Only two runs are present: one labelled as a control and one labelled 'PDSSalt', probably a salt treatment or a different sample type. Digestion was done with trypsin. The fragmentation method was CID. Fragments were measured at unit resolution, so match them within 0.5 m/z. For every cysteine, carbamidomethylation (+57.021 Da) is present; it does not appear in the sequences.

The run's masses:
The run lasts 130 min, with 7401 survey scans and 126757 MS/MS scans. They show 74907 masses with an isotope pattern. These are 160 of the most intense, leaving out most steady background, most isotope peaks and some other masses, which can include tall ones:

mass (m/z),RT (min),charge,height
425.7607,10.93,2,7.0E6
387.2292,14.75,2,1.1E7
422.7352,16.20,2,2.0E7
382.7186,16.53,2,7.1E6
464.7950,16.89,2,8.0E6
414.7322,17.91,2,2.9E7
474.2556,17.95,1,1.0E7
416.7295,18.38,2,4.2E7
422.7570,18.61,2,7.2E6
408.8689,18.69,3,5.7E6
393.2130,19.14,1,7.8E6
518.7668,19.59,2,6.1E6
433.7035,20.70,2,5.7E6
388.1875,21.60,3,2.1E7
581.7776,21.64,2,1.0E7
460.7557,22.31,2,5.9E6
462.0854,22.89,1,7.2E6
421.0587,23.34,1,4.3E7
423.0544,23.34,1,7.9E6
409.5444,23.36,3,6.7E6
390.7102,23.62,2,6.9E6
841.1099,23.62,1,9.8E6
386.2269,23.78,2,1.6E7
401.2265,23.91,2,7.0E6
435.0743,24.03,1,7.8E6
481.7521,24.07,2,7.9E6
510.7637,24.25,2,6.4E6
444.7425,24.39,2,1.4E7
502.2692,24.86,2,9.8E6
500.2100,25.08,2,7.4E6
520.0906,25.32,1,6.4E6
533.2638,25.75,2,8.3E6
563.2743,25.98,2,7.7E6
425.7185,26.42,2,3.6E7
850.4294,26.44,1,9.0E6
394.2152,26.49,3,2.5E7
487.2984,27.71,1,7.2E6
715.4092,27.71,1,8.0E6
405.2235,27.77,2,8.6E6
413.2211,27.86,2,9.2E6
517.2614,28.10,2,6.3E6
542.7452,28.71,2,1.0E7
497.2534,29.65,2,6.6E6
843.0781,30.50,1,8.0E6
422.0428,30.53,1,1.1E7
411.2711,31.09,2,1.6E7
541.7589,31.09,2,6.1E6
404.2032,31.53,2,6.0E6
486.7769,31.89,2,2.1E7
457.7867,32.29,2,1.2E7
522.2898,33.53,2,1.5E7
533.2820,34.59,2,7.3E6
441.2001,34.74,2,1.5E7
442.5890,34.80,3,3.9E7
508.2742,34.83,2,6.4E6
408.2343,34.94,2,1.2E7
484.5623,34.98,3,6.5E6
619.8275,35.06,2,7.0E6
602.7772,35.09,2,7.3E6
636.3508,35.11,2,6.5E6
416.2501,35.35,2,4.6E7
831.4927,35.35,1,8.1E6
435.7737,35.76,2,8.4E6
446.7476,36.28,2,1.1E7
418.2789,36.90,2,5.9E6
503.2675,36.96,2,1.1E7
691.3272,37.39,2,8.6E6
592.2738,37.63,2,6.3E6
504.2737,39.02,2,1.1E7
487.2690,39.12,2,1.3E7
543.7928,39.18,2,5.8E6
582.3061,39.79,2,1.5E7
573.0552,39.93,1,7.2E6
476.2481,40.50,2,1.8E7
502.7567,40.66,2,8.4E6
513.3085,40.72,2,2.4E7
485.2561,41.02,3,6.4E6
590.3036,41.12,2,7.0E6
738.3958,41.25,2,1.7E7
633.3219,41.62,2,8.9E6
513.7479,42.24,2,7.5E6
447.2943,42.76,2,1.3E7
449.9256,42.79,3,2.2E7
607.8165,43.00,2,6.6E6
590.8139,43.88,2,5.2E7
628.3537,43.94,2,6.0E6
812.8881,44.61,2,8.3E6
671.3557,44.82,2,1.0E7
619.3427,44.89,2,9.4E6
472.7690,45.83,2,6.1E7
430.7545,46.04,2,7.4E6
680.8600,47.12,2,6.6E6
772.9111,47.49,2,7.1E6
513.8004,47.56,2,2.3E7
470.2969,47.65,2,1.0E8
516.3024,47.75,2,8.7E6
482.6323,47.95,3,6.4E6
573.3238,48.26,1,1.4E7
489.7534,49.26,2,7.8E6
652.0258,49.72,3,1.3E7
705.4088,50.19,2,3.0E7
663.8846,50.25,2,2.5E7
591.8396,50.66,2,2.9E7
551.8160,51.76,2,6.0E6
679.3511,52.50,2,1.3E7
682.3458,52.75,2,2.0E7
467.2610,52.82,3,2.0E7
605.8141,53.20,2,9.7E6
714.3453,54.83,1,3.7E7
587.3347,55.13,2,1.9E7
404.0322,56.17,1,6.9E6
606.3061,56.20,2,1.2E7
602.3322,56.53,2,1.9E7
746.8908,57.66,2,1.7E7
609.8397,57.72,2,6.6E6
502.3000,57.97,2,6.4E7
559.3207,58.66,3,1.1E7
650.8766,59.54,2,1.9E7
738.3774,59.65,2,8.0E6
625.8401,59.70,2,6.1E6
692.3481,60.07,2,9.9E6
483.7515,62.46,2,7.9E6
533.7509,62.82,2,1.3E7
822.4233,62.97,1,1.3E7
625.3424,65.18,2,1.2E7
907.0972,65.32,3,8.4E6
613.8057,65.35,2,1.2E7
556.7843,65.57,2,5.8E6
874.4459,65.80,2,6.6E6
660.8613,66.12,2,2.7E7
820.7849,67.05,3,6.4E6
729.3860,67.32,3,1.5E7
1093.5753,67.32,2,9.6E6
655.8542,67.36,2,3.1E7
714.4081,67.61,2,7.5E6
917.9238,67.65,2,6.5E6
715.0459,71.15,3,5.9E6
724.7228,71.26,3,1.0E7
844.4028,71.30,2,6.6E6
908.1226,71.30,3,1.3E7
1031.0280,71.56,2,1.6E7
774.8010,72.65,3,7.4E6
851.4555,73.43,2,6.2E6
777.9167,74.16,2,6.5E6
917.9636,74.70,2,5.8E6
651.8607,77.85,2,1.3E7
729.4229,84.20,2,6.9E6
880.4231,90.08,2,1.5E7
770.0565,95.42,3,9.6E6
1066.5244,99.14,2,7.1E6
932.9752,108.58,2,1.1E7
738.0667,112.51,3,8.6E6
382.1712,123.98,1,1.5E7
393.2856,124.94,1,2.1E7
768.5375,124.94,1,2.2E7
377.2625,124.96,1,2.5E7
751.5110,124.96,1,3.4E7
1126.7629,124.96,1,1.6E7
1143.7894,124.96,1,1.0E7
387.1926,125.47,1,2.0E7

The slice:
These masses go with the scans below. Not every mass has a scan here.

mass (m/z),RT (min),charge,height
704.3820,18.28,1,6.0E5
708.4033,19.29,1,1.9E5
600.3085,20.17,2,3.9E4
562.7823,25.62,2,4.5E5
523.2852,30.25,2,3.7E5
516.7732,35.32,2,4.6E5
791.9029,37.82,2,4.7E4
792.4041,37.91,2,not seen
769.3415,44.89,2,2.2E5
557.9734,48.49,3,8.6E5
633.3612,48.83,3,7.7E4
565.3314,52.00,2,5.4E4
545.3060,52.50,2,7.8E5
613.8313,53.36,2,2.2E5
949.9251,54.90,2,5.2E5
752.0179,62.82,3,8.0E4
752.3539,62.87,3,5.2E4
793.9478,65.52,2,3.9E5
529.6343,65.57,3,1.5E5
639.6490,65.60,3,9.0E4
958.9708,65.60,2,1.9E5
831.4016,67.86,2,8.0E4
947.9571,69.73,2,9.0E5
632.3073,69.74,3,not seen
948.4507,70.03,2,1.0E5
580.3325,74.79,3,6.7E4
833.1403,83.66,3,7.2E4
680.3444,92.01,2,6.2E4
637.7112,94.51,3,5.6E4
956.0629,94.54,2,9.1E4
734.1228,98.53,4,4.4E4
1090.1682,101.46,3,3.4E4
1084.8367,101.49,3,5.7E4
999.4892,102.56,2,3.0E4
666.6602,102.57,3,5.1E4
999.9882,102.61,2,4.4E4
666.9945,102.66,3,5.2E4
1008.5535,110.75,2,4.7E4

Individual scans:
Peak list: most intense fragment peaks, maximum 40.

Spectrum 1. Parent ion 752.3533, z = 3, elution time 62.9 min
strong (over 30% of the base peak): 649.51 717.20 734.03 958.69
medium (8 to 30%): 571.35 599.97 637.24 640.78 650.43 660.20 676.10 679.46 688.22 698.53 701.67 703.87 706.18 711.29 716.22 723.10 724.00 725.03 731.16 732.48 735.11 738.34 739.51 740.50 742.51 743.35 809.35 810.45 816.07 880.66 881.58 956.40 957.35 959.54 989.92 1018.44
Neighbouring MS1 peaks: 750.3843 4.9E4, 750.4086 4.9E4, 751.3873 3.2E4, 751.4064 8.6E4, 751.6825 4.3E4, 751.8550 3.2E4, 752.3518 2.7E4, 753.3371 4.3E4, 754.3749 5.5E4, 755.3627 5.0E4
Fragment assignments:
| m/z | ion |
|---|---|
| 738.34 | y6 |
| 809.35 | y7 |
| 956.40 | y8 |
| 571.35 | b10²⁺ |
| 599.97 | b11²⁺ |
| 649.51 | b12²⁺ |
| 723.10 | b13²⁺ |
| 816.07 | b15²⁺ |
| 880.66 | b16²⁺ |
| 958.69 | b18²⁺ |
Match: EGHPVCYNALGVFADEGVYR picked at isotope +2
Posterior probability: 0.99
Close rivals: none

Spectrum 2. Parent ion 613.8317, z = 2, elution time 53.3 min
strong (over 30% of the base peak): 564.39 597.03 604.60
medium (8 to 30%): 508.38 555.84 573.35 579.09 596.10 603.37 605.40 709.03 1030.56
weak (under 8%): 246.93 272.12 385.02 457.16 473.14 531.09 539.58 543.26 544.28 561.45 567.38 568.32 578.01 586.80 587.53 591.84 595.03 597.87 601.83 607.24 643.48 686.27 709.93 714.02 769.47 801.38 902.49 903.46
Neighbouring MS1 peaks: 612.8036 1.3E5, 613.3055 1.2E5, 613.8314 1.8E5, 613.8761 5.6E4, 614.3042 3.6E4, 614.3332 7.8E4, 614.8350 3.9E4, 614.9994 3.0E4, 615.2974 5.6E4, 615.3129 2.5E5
Fragment assignments:
| m/z | ion |
|---|---|
| 272.12 | y2 |
| 573.35 | y5 |
| 801.38 | y7 |
| 902.49 | y8 |
| 1030.56 | y10 |
| 564.39 | y11²⁺ |
| 604.60 | precursor-H2O²⁺ |
| 903.46 | y8 M+1 |
Match: VPGATDLGLMPR
Posterior probability: 0.99
Close rivals: none

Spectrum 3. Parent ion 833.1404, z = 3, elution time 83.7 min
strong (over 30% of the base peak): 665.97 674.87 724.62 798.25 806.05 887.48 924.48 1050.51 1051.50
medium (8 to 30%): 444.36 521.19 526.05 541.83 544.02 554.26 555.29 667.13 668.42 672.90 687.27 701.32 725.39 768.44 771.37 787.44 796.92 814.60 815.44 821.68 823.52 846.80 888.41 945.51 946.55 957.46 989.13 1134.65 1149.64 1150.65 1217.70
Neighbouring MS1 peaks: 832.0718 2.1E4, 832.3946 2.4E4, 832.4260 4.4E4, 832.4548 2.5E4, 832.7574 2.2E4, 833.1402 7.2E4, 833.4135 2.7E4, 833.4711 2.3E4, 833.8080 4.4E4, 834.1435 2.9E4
Fragment assignments:
| m/z | ion |
|---|---|
| 521.19 | y5 |
| 887.48 | y9 |
| 444.36 | y9²⁺ |
| 1050.51 | y10 |
| 526.05 | y10²⁺ |
| 1149.64 | y11 |
| 787.44 | y15²⁺ |
| 768.44 | b8 |
| 924.48 | b10 |
| 1134.65 | b12 |
| 674.87 | b14²⁺ |
| 724.62 | b15²⁺ |
| 806.05 | b16²⁺ |
| 989.13 | b20²⁺ |
| 1217.70 | b13-H2O |
| 665.97 | b14-H2O²⁺ |
| 796.92 | b16-H2O²⁺ |
| 888.41 | y9 M+1 |
| 1051.50 | y10 M+1 |
| 1150.65 | y11 M+1 |
Match: IALQAAAEGVPITIVYPGVIYGPGK
Posterior probability: 0.90
Close rivals: none

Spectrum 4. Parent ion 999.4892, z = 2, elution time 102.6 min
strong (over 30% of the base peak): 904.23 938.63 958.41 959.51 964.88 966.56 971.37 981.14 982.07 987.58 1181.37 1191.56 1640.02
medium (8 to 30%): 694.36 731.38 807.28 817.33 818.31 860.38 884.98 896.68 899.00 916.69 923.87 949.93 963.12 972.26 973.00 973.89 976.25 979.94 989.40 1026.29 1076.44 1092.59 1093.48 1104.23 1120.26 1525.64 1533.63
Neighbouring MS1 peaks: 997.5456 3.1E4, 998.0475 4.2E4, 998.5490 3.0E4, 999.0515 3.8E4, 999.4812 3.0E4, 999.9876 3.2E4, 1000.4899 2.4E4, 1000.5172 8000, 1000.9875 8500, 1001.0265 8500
Fragment assignments:
| m/z | ion |
|---|---|
| 731.38 | y7 |
| 860.38 | y8 |
| 1191.56 | y11 |
| 817.33 | y15²⁺ |
| 971.37 | y17²⁺ |
| 694.36 | b6 |
| 807.28 | b7 |
| 989.40 | b9-H2O |
Match: GCFSELISLMESGLGLER
Posterior probability: 0.90
Close rivals: none

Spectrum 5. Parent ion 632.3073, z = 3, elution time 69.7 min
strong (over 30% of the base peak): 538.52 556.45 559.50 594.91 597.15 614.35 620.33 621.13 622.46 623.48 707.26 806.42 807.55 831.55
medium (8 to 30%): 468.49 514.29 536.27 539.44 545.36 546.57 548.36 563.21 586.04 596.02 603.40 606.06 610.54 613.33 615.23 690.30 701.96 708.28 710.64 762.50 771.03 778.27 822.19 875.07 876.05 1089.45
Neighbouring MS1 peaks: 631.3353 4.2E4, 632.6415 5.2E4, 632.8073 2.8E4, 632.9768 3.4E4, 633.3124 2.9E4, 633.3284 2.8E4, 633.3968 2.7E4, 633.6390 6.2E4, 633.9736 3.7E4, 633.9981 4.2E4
Fragment assignments:
| m/z | ion |
|---|---|
| 563.21 | y4 |
| 620.33 | y5 |
| 806.42 | y7 |
| 559.50 | y10²⁺ |
| 778.27 | b7 |
| 1089.45 | b10 |
| 545.36 | b10²⁺ |
| 710.64 | b14²⁺ |
| 536.27 | b10-H2O²⁺ |
| 586.04 | b11-H2O²⁺ or y11-H2O²⁺ |
| 594.91 | y11²⁺ or b11²⁺ |
| 690.30 | b6-NH3 or y6-NH3 |
| 707.26 | y6 or b6 |
Match: FSPNNFAPTIVSGSWDR
Posterior probability: 0.90
Close rivals: none

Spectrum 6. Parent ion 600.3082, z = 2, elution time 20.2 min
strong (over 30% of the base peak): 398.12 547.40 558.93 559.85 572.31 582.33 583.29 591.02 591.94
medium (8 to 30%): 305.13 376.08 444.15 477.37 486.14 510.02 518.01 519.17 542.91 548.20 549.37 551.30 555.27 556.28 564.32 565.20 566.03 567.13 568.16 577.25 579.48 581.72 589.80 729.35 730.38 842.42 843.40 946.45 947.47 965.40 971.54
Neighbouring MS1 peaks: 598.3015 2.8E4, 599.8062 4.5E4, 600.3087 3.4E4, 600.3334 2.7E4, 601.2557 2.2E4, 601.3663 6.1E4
Fragment assignments:
| m/z | ion |
|---|---|
| 729.35 | y7 |
| 842.42 | y8 |
| 971.54 | y9 |
| 486.14 | y9²⁺ |
| 542.91 | y10²⁺ |
| 965.40 | b9 |
| 591.02 | precursor-H2O²⁺ |
| 730.38 | y7 M+1 |
Match: NLELHSAAESK picked at isotope +1
Posterior probability: 0.99
Close rivals: none

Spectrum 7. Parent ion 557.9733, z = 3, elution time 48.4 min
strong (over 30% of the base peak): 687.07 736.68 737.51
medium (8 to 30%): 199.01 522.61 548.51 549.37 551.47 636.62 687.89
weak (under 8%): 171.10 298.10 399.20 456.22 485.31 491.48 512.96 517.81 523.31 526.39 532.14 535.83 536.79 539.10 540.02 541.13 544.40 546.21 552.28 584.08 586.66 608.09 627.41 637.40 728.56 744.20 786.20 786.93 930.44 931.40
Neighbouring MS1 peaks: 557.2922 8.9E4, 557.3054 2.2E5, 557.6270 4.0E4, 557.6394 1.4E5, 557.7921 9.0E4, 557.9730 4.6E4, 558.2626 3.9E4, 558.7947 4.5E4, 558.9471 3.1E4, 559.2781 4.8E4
Fragment assignments:
| m/z | ion |
|---|---|
| 171.10 | y3²⁺ |
| 736.68 | y14²⁺ |
| 786.93 | y15²⁺ |
| 522.61 | b10²⁺ |
Match: VTFDKPIGSVSISGHK
Posterior probability: 0.90
Close rivals: none

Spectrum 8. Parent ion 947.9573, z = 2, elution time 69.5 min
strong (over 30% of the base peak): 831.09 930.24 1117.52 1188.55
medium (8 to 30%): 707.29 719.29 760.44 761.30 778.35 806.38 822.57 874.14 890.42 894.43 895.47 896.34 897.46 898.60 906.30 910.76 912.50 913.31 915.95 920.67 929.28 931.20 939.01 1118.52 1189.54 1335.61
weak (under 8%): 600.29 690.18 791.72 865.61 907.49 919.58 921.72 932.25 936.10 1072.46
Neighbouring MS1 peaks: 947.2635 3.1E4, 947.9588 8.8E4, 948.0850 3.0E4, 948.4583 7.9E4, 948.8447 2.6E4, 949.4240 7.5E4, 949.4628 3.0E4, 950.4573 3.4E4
Fragment assignments:
| m/z | ion |
|---|---|
| 806.38 | y7 |
| 919.58 | y8 |
| 1117.52 | y10 |
| 1188.55 | y11 |
| 1335.61 | y12 |
| 831.09 | y15²⁺ |
| 778.35 | b7 |
| 865.61 | y16-H2O²⁺ |
| 760.44 | b7-H2O |
| 761.30 | b7-NH3 |
| 1072.46 | b10-NH3 |
| 707.29 | y6 or b6 |
| 939.01 | precursor-H2O²⁺ |
| 1118.52 | y10 M+1 |
| 1189.54 | y11 M+1 |
Match: FSPNNFAPTIVSGSWDR
Posterior probability: 0.99
Close rivals: none

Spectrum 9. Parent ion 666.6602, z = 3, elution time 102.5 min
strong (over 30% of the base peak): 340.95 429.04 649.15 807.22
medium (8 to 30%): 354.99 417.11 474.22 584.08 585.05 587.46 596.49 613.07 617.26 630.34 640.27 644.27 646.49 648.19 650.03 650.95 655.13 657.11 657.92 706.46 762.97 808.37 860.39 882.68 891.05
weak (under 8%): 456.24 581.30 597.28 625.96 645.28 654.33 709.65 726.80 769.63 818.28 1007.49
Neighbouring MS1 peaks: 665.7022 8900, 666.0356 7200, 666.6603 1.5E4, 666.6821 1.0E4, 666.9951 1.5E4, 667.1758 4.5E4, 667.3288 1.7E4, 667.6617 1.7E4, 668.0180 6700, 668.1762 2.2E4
Fragment assignments:
| m/z | ion |
|---|---|
| 417.11 | y3 |
| 474.22 | y4 |
| 644.27 | y6 |
| 860.39 | y8 |
| 596.49 | y11²⁺ |
| 709.65 | y13²⁺ |
| 891.05 | y16²⁺ |
| 581.30 | b5 |
| 807.22 | b7 |
| 1007.49 | b9 |
| 706.46 | b13²⁺ |
| 762.97 | b14²⁺ |
| 456.24 | y4-H2O |
| 587.46 | y11-H2O²⁺ or y5 |
| 645.28 | y6 M+1 |
| 808.37 | b7 M+1 |
Match: GCFSELISLMESGLGLER
Posterior probability: 0.99
Close rivals: none

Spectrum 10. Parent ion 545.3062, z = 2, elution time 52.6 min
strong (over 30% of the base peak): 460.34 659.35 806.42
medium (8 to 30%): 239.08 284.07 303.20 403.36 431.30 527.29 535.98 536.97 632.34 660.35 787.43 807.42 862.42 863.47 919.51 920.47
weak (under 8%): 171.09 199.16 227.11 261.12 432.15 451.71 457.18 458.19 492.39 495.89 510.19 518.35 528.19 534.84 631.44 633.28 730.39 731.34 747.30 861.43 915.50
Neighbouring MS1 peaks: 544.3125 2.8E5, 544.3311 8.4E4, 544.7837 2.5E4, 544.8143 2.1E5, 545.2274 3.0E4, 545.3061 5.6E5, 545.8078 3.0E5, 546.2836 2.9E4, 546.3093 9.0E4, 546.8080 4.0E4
Fragment assignments:
| m/z | ion |
|---|---|
| 303.20 | y2 |
| 659.35 | y5 |
| 806.42 | y6 |
| 919.51 | y7 |
| 460.34 | y7²⁺ |
| 495.89 | y8²⁺ |
| 171.09 | b2 |
| 284.07 | b3 |
| 787.43 | b7 |
| 915.50 | b8 |
| 527.29 | y4-NH3 |
| 518.35 | a5 |
| 631.44 | a6 |
| 431.30 | b4 or y3 |
| 660.35 | y5 M+1 |
| 807.42 | y6 M+1 |
| 920.47 | y7 M+1 |
Match: VAIFDLQQR
Posterior probability: 0.99
Close rivals: none

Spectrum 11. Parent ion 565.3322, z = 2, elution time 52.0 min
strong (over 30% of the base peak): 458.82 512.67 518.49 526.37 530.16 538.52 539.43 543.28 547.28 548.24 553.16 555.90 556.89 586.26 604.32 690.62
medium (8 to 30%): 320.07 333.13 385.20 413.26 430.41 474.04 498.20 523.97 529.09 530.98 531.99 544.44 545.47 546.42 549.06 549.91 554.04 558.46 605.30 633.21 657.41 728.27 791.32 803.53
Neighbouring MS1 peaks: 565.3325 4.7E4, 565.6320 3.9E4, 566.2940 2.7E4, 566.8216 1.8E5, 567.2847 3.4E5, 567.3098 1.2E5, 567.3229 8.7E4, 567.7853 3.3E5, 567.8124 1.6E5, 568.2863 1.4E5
Fragment assignments:
| m/z | ion |
|---|---|
| 333.13 | y3 |
| 547.28 | y5 |
| 604.32 | y6 |
| 413.26 | b4 |
| 526.37 | b5 |
| 385.20 | a4 |
| 605.30 | y6 M+1 |
Match: GEILIGITASR
Posterior probability: 0.90
Close rivals: none

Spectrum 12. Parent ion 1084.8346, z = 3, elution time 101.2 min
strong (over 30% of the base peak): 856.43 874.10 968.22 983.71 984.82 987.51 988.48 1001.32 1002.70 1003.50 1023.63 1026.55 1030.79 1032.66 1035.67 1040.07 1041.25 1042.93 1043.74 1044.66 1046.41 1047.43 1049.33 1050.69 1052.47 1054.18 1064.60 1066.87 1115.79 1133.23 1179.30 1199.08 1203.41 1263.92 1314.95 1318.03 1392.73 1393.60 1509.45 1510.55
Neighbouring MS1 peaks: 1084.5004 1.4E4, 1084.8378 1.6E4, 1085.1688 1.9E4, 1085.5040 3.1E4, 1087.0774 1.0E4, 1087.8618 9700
Fragment assignments:
| m/z | ion |
|---|---|
| 856.43 | y8 |
| 987.51 | y9 |
| 1179.30 | y22²⁺ |
| 1133.23 | b22²⁺ |
| 1263.92 | b24²⁺ |
| 1314.95 | b25²⁺ |
| 1392.73 | b27²⁺ |
| 988.48 | y9 M+1 |
Match: DGDPAKVPDFVEGMVYSATEGVMMTGVYASK picked at isotope +1
Posterior probability: 0.80
Close rivals: none

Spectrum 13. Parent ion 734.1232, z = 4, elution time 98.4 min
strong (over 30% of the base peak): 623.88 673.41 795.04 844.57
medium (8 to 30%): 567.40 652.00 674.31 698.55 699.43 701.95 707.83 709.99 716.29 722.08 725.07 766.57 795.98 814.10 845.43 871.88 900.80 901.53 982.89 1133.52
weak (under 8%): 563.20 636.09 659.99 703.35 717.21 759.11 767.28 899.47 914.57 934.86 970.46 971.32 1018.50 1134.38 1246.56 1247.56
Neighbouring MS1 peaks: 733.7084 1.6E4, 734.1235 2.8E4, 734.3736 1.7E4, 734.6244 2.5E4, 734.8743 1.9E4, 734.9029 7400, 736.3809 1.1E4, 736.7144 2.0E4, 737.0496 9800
Fragment assignments: no assignments
Match: none found

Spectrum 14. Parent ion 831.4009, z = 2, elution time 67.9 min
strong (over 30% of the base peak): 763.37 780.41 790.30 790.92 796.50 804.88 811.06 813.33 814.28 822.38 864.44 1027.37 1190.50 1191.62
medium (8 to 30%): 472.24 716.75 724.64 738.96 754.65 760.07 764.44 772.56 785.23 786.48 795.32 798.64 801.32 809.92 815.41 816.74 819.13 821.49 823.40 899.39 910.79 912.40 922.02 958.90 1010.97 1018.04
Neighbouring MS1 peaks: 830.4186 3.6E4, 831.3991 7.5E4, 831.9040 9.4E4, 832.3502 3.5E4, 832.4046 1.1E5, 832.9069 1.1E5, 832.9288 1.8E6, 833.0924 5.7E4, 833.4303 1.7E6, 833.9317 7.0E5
Fragment assignments:
| m/z | ion |
|---|---|
| 763.37 | y6 |
| 864.44 | y7 |
| 1027.37 | y8 |
| 1190.50 | y9 |
| 472.24 | b5 |
| 899.39 | b8 |
| 822.38 | precursor-H2O²⁺ |
| 764.44 | y6 M+1 |
| 1191.62 | y9 M+1 |
Match: TDVGVYYTPACIFR
Posterior probability: 0.80
Close rivals: none

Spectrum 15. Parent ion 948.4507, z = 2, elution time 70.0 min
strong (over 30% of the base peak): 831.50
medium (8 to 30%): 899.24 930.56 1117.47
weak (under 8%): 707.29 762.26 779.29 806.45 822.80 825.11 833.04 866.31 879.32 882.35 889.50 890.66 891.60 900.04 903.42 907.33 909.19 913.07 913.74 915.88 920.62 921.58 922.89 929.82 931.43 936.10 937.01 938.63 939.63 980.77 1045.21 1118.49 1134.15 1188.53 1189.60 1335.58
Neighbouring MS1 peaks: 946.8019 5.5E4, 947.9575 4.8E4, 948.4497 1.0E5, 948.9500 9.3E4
Fragment assignments:
| m/z | ion |
|---|---|
| 707.29 | y6 |
| 806.45 | y7 |
| 1117.47 | y10 |
| 1188.53 | y11 |
| 1335.58 | y12 |
| 831.50 | y15²⁺ |
| 779.29 | b7 |
| 1189.60 | b11 |
| 762.26 | b7-NH3 |
| 1118.49 | y10 M+1 |
Match: FSPNN[+0.9840]FAPTIVSGSWDR
Posterior probability: 0.50
Close rivals: FSPN[+0.9840]NFAPTIVSGSWDR (prob. 0.40)
Same sequence; the site is what is uncertain.

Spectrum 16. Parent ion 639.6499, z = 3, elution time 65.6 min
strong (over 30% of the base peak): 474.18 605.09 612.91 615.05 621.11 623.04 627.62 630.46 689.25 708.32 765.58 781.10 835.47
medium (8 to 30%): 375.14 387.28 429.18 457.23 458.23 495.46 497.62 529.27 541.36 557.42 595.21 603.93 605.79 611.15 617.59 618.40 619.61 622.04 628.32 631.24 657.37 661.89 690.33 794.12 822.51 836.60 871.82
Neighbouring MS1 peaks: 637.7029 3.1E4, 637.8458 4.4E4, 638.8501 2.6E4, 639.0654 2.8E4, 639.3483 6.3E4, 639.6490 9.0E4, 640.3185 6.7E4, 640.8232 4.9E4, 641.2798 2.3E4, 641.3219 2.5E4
Fragment assignments:
| m/z | ion |
|---|---|
| 387.28 | y3 |
| 458.23 | y4 |
| 529.27 | y5 |
| 689.25 | y6 |
| 495.46 | y9²⁺ |
| 605.09 | y11²⁺ |
| 661.89 | y12²⁺ |
| 794.12 | y14²⁺ |
| 595.21 | b6 |
| 708.32 | b7 |
| 615.05 | b12²⁺ |
| 822.51 | b16²⁺ |
| 871.82 | b17²⁺ |
| 765.58 | b15²⁺ or b8 |
Match: AAGMTYIGYSNVCAALVR
Posterior probability: 0.99
Close rivals: none

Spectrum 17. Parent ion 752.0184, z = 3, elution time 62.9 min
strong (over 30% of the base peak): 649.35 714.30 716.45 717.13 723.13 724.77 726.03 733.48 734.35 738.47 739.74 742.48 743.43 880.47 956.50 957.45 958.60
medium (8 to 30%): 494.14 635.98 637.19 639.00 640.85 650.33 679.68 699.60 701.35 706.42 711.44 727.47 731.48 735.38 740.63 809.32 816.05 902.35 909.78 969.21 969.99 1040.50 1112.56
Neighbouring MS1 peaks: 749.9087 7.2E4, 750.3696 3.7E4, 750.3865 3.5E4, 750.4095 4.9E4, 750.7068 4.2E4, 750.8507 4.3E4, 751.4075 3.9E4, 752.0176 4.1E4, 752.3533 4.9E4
Fragment assignments:
| m/z | ion |
|---|---|
| 738.47 | y6 |
| 809.32 | y7 |
| 956.50 | y8 |
| 1112.56 | y10 |
| 723.13 | b13²⁺ |
| 816.05 | b15²⁺ |
| 880.47 | b16²⁺ |
| 958.60 | b18²⁺ |
Match: EGHPVCYNALGVFADEGVYR picked at isotope +1
Posterior probability: 0.90
Close rivals: none

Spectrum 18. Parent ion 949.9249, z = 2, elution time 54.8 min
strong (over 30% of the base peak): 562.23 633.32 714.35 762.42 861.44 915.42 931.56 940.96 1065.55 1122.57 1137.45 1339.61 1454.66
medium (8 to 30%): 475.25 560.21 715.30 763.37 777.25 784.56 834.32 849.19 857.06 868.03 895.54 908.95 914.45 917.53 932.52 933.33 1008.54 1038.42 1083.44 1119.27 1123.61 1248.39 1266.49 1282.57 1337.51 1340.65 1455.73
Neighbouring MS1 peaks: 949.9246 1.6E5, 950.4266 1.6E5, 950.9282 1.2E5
Fragment assignments:
| m/z | ion |
|---|---|
| 475.25 | y5 |
| 562.23 | y6 |
| 633.32 | y7 |
| 762.42 | y8 |
| 861.44 | y9 |
| 1008.54 | y10 |
| 1065.55 | y11 |
| 1122.57 | y12 |
| 1282.57 | y13 |
| 1339.61 | y14 |
| 1454.66 | y15 |
| 784.56 | y16²⁺ |
| 849.19 | y17²⁺ |
| 560.21 | b5 |
| 777.25 | b7 |
| 834.32 | b8 |
| 1038.42 | b10 |
| 1137.45 | b11 |
| 1266.49 | b12 |
| 1337.51 | b13 |
| 1248.39 | b12-H2O |
| 940.96 | precursor-H2O²⁺ |
| 763.37 | y8 M+1 |
| 1123.61 | y12 M+1 |
| 1340.65 | y14 M+1 |
| 1455.73 | y15 M+1 |
Match: SDEIDGCGGFVEASSGLAK
Posterior probability: 0.99
Close rivals: none

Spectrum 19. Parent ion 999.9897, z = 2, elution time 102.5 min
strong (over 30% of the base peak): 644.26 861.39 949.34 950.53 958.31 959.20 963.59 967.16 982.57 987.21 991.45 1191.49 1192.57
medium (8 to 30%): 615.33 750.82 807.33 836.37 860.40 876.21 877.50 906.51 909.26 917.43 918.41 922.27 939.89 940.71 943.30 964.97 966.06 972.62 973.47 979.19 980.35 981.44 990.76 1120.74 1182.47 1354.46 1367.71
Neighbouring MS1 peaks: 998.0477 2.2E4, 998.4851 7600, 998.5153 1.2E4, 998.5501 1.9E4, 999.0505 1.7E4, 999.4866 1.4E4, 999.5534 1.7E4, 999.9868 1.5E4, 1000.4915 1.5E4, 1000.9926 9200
Fragment assignments:
| m/z | ion |
|---|---|
| 644.26 | y6 |
| 860.40 | y8 |
| 991.45 | y9 |
| 1191.49 | y11 |
| 807.33 | b7 |
| 1354.46 | b12 |
| 876.21 | b8-H2O |
| 1192.57 | y11 M+1 |
Match: GCFSELISLMESGLGLER picked at isotope +1
Posterior probability: 0.50
Close rivals: none

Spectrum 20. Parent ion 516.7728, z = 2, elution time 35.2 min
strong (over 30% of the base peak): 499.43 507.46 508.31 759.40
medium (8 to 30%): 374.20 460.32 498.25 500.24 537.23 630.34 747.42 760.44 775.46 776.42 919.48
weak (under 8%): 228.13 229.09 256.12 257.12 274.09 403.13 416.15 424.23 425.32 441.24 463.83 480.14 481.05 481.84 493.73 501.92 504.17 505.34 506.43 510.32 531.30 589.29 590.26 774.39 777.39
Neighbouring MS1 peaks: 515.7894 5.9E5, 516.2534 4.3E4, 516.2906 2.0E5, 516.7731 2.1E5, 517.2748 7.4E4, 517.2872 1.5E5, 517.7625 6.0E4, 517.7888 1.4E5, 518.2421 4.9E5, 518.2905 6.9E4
Fragment assignments:
| m/z | ion |
|---|---|
| 531.30 | y5 |
| 630.34 | y6 |
| 759.40 | y7 |
| 919.48 | y8 |
| 274.09 | b2 |
| 403.13 | b3 |
| 256.12 | b2-H2O |
| 460.32 | y4 or y8²⁺ |
| 507.46 | precursor-H2O²⁺ |
| 760.44 | y7 M+1 |
Match: ICEVAAELK
Posterior probability: 0.85
Close rivals: none

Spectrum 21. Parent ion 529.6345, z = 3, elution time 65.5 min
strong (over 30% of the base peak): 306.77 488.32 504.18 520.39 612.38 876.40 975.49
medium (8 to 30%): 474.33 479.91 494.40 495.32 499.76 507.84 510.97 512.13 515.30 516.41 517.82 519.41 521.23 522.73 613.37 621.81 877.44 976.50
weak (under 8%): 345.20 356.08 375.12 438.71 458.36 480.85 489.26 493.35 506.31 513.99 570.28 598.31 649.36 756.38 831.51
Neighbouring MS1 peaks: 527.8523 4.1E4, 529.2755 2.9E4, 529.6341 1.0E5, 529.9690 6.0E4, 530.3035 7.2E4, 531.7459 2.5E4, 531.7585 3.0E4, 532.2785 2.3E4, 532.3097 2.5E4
Fragment assignments:
| m/z | ion |
|---|---|
| 345.20 | y3 |
| 458.36 | y4 |
| 515.30 | y5 |
| 612.38 | y6 |
| 306.77 | y6²⁺ |
| 495.32 | y9²⁺ |
| 598.31 | b7 |
| 876.40 | b9 |
| 438.71 | b9²⁺ |
| 975.49 | b10 |
| 488.32 | b10²⁺ |
| 570.28 | a7 |
| 621.81 | b13²⁺ or y12-H2O²⁺ |
| 613.37 | y6 M+1 |
| 877.44 | b9 M+1 |
| 976.50 | b10 M+1 |
Match: VGVAGTIYDVPGIVAR
Posterior probability: 0.90
Close rivals: none

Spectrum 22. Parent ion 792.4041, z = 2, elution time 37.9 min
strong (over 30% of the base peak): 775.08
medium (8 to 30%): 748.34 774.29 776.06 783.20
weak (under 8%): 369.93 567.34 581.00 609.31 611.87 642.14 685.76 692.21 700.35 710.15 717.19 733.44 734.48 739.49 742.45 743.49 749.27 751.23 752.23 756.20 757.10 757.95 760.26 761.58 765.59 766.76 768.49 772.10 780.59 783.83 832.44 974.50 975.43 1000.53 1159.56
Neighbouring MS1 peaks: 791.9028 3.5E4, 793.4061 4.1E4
Fragment assignments:
| m/z | ion |
|---|---|
| 775.08 | y9 |
| 832.44 | y10 |
| 974.50 | y12 |
| 1159.56 | y15 |
| 748.34 | y19²⁺ |
| 609.31 | b8 |
| 751.23 | b10 |
| 733.44 | b10-H2O |
| 776.06 | y9 M+1 |
| 975.43 | y12 M+1 |
Match: SPPAAGGAAAGGGGAAALMK picked at isotope +1
Posterior probability: 0.65
Close rivals: none

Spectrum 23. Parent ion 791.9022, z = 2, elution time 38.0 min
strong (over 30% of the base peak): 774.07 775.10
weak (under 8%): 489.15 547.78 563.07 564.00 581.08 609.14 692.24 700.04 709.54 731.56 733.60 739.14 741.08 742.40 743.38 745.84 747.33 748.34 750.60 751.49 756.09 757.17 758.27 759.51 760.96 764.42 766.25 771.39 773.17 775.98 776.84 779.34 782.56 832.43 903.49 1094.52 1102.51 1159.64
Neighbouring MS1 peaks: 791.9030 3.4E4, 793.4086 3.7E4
Fragment assignments:
| m/z | ion |
|---|---|
| 832.43 | y10 |
| 903.49 | y11 |
| 1102.51 | y14 |
| 1159.64 | y15 |
| 700.04 | y18²⁺ |
| 751.49 | b10 |
Match: SPPAAGGAAAGGGGAAALMK
Posterior probability: 0.90
Close rivals: none

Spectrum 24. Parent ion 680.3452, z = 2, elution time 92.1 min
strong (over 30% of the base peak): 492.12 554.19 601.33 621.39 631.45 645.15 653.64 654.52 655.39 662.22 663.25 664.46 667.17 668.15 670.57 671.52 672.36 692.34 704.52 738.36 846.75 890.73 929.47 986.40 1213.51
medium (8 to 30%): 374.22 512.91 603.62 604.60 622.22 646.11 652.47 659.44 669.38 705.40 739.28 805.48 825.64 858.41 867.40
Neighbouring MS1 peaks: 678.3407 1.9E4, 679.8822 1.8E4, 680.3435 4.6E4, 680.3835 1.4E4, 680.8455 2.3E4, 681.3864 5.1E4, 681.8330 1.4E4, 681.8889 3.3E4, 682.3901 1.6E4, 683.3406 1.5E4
Fragment assignments:
| m/z | ion |
|---|---|
| 374.22 | y4 |
| 601.33 | y7 |
| 858.41 | y9 |
| 986.40 | b8 |
| 1213.51 | b11 |
| 671.52 | precursor-H2O²⁺ |
Match: [+42.0106]-SWWWAGAVGAVK
Posterior probability: 0.90
Close rivals: none

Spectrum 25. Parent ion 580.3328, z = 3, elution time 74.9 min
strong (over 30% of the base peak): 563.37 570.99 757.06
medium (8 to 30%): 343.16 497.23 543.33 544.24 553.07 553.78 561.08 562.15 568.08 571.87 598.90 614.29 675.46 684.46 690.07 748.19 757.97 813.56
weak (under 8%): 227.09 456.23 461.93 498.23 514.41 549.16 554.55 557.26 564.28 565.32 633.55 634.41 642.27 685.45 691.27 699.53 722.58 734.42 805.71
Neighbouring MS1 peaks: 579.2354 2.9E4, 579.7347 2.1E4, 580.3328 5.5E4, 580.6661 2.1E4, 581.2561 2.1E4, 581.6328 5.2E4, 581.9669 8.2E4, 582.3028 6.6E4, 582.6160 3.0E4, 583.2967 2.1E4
Fragment assignments:
| m/z | ion |
|---|---|
| 343.16 | y3 |
| 456.23 | y4 |
| 543.33 | y5 |
| 614.29 | y6 |
| 675.46 | y13²⁺ |
| 757.06 | y14²⁺ |
| 813.56 | y15²⁺ |
| 227.09 | b2 |
| 563.37 | b10²⁺ |
| 598.90 | b11²⁺ |
| 642.27 | b12²⁺ |
| 734.42 | b14²⁺ |
| 690.07 | b13-H2O²⁺ |
Match: ILYSGLEHLVASIAPR
Posterior probability: 0.99
Close rivals: none

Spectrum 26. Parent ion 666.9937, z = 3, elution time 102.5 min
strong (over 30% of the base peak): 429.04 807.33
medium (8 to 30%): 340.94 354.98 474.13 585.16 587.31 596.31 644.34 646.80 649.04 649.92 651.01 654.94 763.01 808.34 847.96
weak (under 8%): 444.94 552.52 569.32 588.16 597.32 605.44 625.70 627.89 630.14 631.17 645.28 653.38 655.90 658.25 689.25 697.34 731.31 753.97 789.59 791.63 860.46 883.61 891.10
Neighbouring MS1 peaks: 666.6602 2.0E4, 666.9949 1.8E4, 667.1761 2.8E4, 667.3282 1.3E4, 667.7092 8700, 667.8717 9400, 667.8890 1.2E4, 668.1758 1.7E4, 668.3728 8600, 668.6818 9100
Fragment assignments:
| m/z | ion |
|---|---|
| 474.13 | y4 |
| 587.31 | y5 |
| 644.34 | y6 |
| 731.31 | y7 |
| 860.46 | y8 |
| 596.31 | y11²⁺ |
| 891.10 | y16²⁺ |
| 807.33 | b7 |
| 763.01 | b14²⁺ |
| 847.96 | b16²⁺ |
| 569.32 | y5-H2O |
| 697.34 | b13-H2O²⁺ |
| 645.28 | y6 M+1 |
| 808.34 | b7 M+1 |
Match: GCFSELISLMESGLGLER picked at isotope +1
Posterior probability: 0.90
Close rivals: none

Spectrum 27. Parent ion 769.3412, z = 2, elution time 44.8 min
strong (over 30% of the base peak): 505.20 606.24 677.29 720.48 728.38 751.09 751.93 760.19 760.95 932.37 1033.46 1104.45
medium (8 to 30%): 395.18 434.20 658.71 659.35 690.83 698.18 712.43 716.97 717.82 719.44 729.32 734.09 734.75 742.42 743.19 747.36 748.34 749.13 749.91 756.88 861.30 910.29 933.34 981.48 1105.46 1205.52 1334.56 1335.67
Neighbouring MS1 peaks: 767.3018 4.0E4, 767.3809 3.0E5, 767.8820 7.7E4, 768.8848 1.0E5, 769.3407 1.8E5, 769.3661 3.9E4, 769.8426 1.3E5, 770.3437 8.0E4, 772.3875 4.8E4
Fragment assignments:
| m/z | ion |
|---|---|
| 434.20 | y4 |
| 505.20 | y5 |
| 606.24 | y6 |
| 677.29 | y7 |
| 748.34 | y8 |
| 1105.46 | y11 |
| 861.30 | b8 |
| 932.37 | b9 |
| 1033.46 | b10 |
| 1104.45 | b11 |
| 1205.52 | b12 |
| 1334.56 | b13 |
| 659.35 | b6-NH3 or y7-H2O |
| 760.19 | precursor-H2O²⁺ |
| 933.34 | b9 M+1 |
| 1335.67 | b13 M+1 |
Match: IFGDQDNAATATEGQ
Posterior probability: 0.99
Close rivals: none

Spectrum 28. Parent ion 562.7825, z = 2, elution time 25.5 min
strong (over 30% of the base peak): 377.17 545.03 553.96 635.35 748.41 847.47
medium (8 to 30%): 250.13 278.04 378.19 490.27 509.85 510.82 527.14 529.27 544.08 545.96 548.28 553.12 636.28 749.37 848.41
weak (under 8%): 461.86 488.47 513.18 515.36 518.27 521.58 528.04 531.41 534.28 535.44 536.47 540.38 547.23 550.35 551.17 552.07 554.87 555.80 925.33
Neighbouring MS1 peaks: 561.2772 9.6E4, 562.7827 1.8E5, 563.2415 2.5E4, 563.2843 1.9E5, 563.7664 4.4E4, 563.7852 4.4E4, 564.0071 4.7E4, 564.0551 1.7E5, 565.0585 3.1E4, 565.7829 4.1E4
Fragment assignments:
| m/z | ion |
|---|---|
| 548.28 | y5 |
| 635.35 | y6 |
| 748.41 | y7 |
| 847.47 | y8 |
| 278.04 | b2 |
| 377.17 | b3 |
| 490.27 | b4 |
| 250.13 | a2 |
| 553.96 | precursor-H2O²⁺ |
| 378.19 | b3 M+1 |
| 636.28 | y6 M+1 |
| 749.37 | y7 M+1 |
| 848.41 | y8 M+1 |
Match: NYVISNTGEK
Posterior probability: 0.80
Close rivals: none

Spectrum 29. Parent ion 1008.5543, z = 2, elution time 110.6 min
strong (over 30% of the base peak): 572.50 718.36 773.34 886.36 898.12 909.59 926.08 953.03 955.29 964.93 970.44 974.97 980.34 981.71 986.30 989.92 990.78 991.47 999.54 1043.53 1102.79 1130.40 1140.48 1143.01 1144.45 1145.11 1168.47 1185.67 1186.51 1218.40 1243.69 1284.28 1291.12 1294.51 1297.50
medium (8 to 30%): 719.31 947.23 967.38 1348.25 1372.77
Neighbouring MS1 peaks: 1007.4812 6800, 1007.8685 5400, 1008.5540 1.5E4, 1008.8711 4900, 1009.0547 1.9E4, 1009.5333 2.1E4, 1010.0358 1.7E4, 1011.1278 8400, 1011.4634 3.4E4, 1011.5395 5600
Fragment assignments:
| m/z | ion |
|---|---|
| 773.34 | y8 |
| 886.36 | y9 |
| 1185.67 | y12 |
| 1130.40 | b11 |
| 1243.69 | b12 |
| 1372.77 | b13 |
| 967.38 | y10-H2O |
| 999.54 | precursor-H2O²⁺ |
| 1186.51 | y12 M+1 |
Match: AAVLEYLAAEVLELAGNAAK
Posterior probability: 0.35
Close rivals: none

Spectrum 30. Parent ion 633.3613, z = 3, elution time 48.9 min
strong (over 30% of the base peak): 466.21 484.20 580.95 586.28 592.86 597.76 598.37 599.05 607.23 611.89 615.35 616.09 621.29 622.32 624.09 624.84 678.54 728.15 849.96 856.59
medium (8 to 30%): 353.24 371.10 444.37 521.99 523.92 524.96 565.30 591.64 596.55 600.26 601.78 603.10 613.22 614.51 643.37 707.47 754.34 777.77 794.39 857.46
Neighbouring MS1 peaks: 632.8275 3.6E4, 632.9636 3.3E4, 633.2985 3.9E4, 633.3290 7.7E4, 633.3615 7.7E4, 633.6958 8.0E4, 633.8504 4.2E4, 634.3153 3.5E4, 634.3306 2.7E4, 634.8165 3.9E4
Fragment assignments:
| m/z | ion |
|---|---|
| 521.99 | y10²⁺ |
| 586.28 | y11²⁺ |
| 678.54 | y13²⁺ |
| 728.15 | y14²⁺ |
| 777.77 | y15²⁺ |
| 444.37 | b5 |
| 614.51 | b7 |
| 598.37 | b12²⁺ |
| 856.59 | y17²⁺ or b9 |
Match: VSSAVVAIENKPGGILTSR
Posterior probability: 0.90
Close rivals: none

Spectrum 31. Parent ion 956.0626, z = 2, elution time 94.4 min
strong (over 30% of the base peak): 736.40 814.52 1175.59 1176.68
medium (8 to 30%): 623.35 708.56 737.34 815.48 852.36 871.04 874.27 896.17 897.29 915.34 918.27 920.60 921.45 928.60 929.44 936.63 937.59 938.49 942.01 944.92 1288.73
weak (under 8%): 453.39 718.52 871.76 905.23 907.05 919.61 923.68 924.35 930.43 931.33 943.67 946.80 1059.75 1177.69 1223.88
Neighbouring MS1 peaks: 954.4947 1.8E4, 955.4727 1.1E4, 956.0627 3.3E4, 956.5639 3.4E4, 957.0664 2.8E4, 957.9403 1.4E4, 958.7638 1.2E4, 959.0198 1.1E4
Fragment assignments:
| m/z | ion |
|---|---|
| 852.36 | y7 |
| 1175.59 | y10 |
| 1288.73 | y11 |
| 814.52 | y14²⁺ |
| 871.04 | y15²⁺ |
| 623.35 | b6 |
| 736.40 | b7 |
| 1059.75 | b10 |
| 718.52 | b7-H2O |
| 928.60 | b9-H2O |
| 737.34 | b7 M+1 |
| 1176.68 | y10 M+1 |
Match: GLLPELLPLLYDQTVVK
Posterior probability: 0.90
Close rivals: none

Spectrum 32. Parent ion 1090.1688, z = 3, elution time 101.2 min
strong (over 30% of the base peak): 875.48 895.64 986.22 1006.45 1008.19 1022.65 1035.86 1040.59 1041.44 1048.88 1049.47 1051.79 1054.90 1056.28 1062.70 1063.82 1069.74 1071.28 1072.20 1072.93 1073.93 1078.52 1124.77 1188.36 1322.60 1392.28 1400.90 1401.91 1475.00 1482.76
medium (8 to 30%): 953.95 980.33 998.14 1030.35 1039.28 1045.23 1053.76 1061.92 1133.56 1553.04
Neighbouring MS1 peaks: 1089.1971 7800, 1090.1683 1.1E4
Fragment assignments: no assignments
Match: no confident match

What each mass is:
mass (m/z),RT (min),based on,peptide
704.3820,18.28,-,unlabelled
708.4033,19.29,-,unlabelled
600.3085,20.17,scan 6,NLELHSAAESK picked at isotope +1
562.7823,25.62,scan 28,NYVISNTGEK (uncertain)
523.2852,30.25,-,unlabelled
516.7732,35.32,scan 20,ICEVAAELK
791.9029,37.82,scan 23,SPPAAGGAAAGGGGAAALMK
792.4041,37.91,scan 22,SPPAAGGAAAGGGGAAALMK picked at isotope +1 (uncertain)
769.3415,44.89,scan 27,IFGDQDNAATATEGQ
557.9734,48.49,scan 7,VTFDKPIGSVSISGHK
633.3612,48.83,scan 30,VSSAVVAIENKPGGILTSR
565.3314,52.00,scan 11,GEILIGITASR
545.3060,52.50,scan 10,VAIFDLQQR
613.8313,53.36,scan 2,VPGATDLGLMPR
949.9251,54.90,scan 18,SDEIDGCGGFVEASSGLAK
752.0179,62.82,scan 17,EGHPVCYNALGVFADEGVYR picked at isotope +1
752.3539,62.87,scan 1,EGHPVCYNALGVFADEGVYR picked at isotope +2
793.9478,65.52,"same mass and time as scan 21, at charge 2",VGVAGTIYDVPGIVAR
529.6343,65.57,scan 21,VGVAGTIYDVPGIVAR
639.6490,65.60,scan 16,AAGMTYIGYSNVCAALVR
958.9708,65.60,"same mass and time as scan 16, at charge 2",AAGMTYIGYSNVCAALVR
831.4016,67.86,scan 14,TDVGVYYTPACIFR (uncertain)
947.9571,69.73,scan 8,FSPNNFAPTIVSGSWDR
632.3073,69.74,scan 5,FSPNNFAPTIVSGSWDR
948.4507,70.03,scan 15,FSPNN[+0.9840]FAPTIVSGSWDR (site uncertain)
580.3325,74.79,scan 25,ILYSGLEHLVASIAPR
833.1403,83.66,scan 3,IALQAAAEGVPITIVYPGVIYGPGK
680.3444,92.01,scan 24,[+42.0106]-SWWWAGAVGAVK
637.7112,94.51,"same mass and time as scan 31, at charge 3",GLLPELLPLLYDQTVVK
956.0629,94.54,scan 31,GLLPELLPLLYDQTVVK
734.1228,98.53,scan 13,unlabelled
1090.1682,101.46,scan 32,unlabelled
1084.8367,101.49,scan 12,DGDPAKVPDFVEGMVYSATEGVMMTGVYASK picked at isotope +1 (uncertain)
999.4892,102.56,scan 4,GCFSELISLMESGLGLER
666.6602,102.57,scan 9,GCFSELISLMESGLGLER
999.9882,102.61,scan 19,GCFSELISLMESGLGLER picked at isotope +1 (uncertain)
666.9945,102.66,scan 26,GCFSELISLMESGLGLER picked at isotope +1
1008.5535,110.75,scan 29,AAVLEYLAAEVLELAGNAAK (only a guess)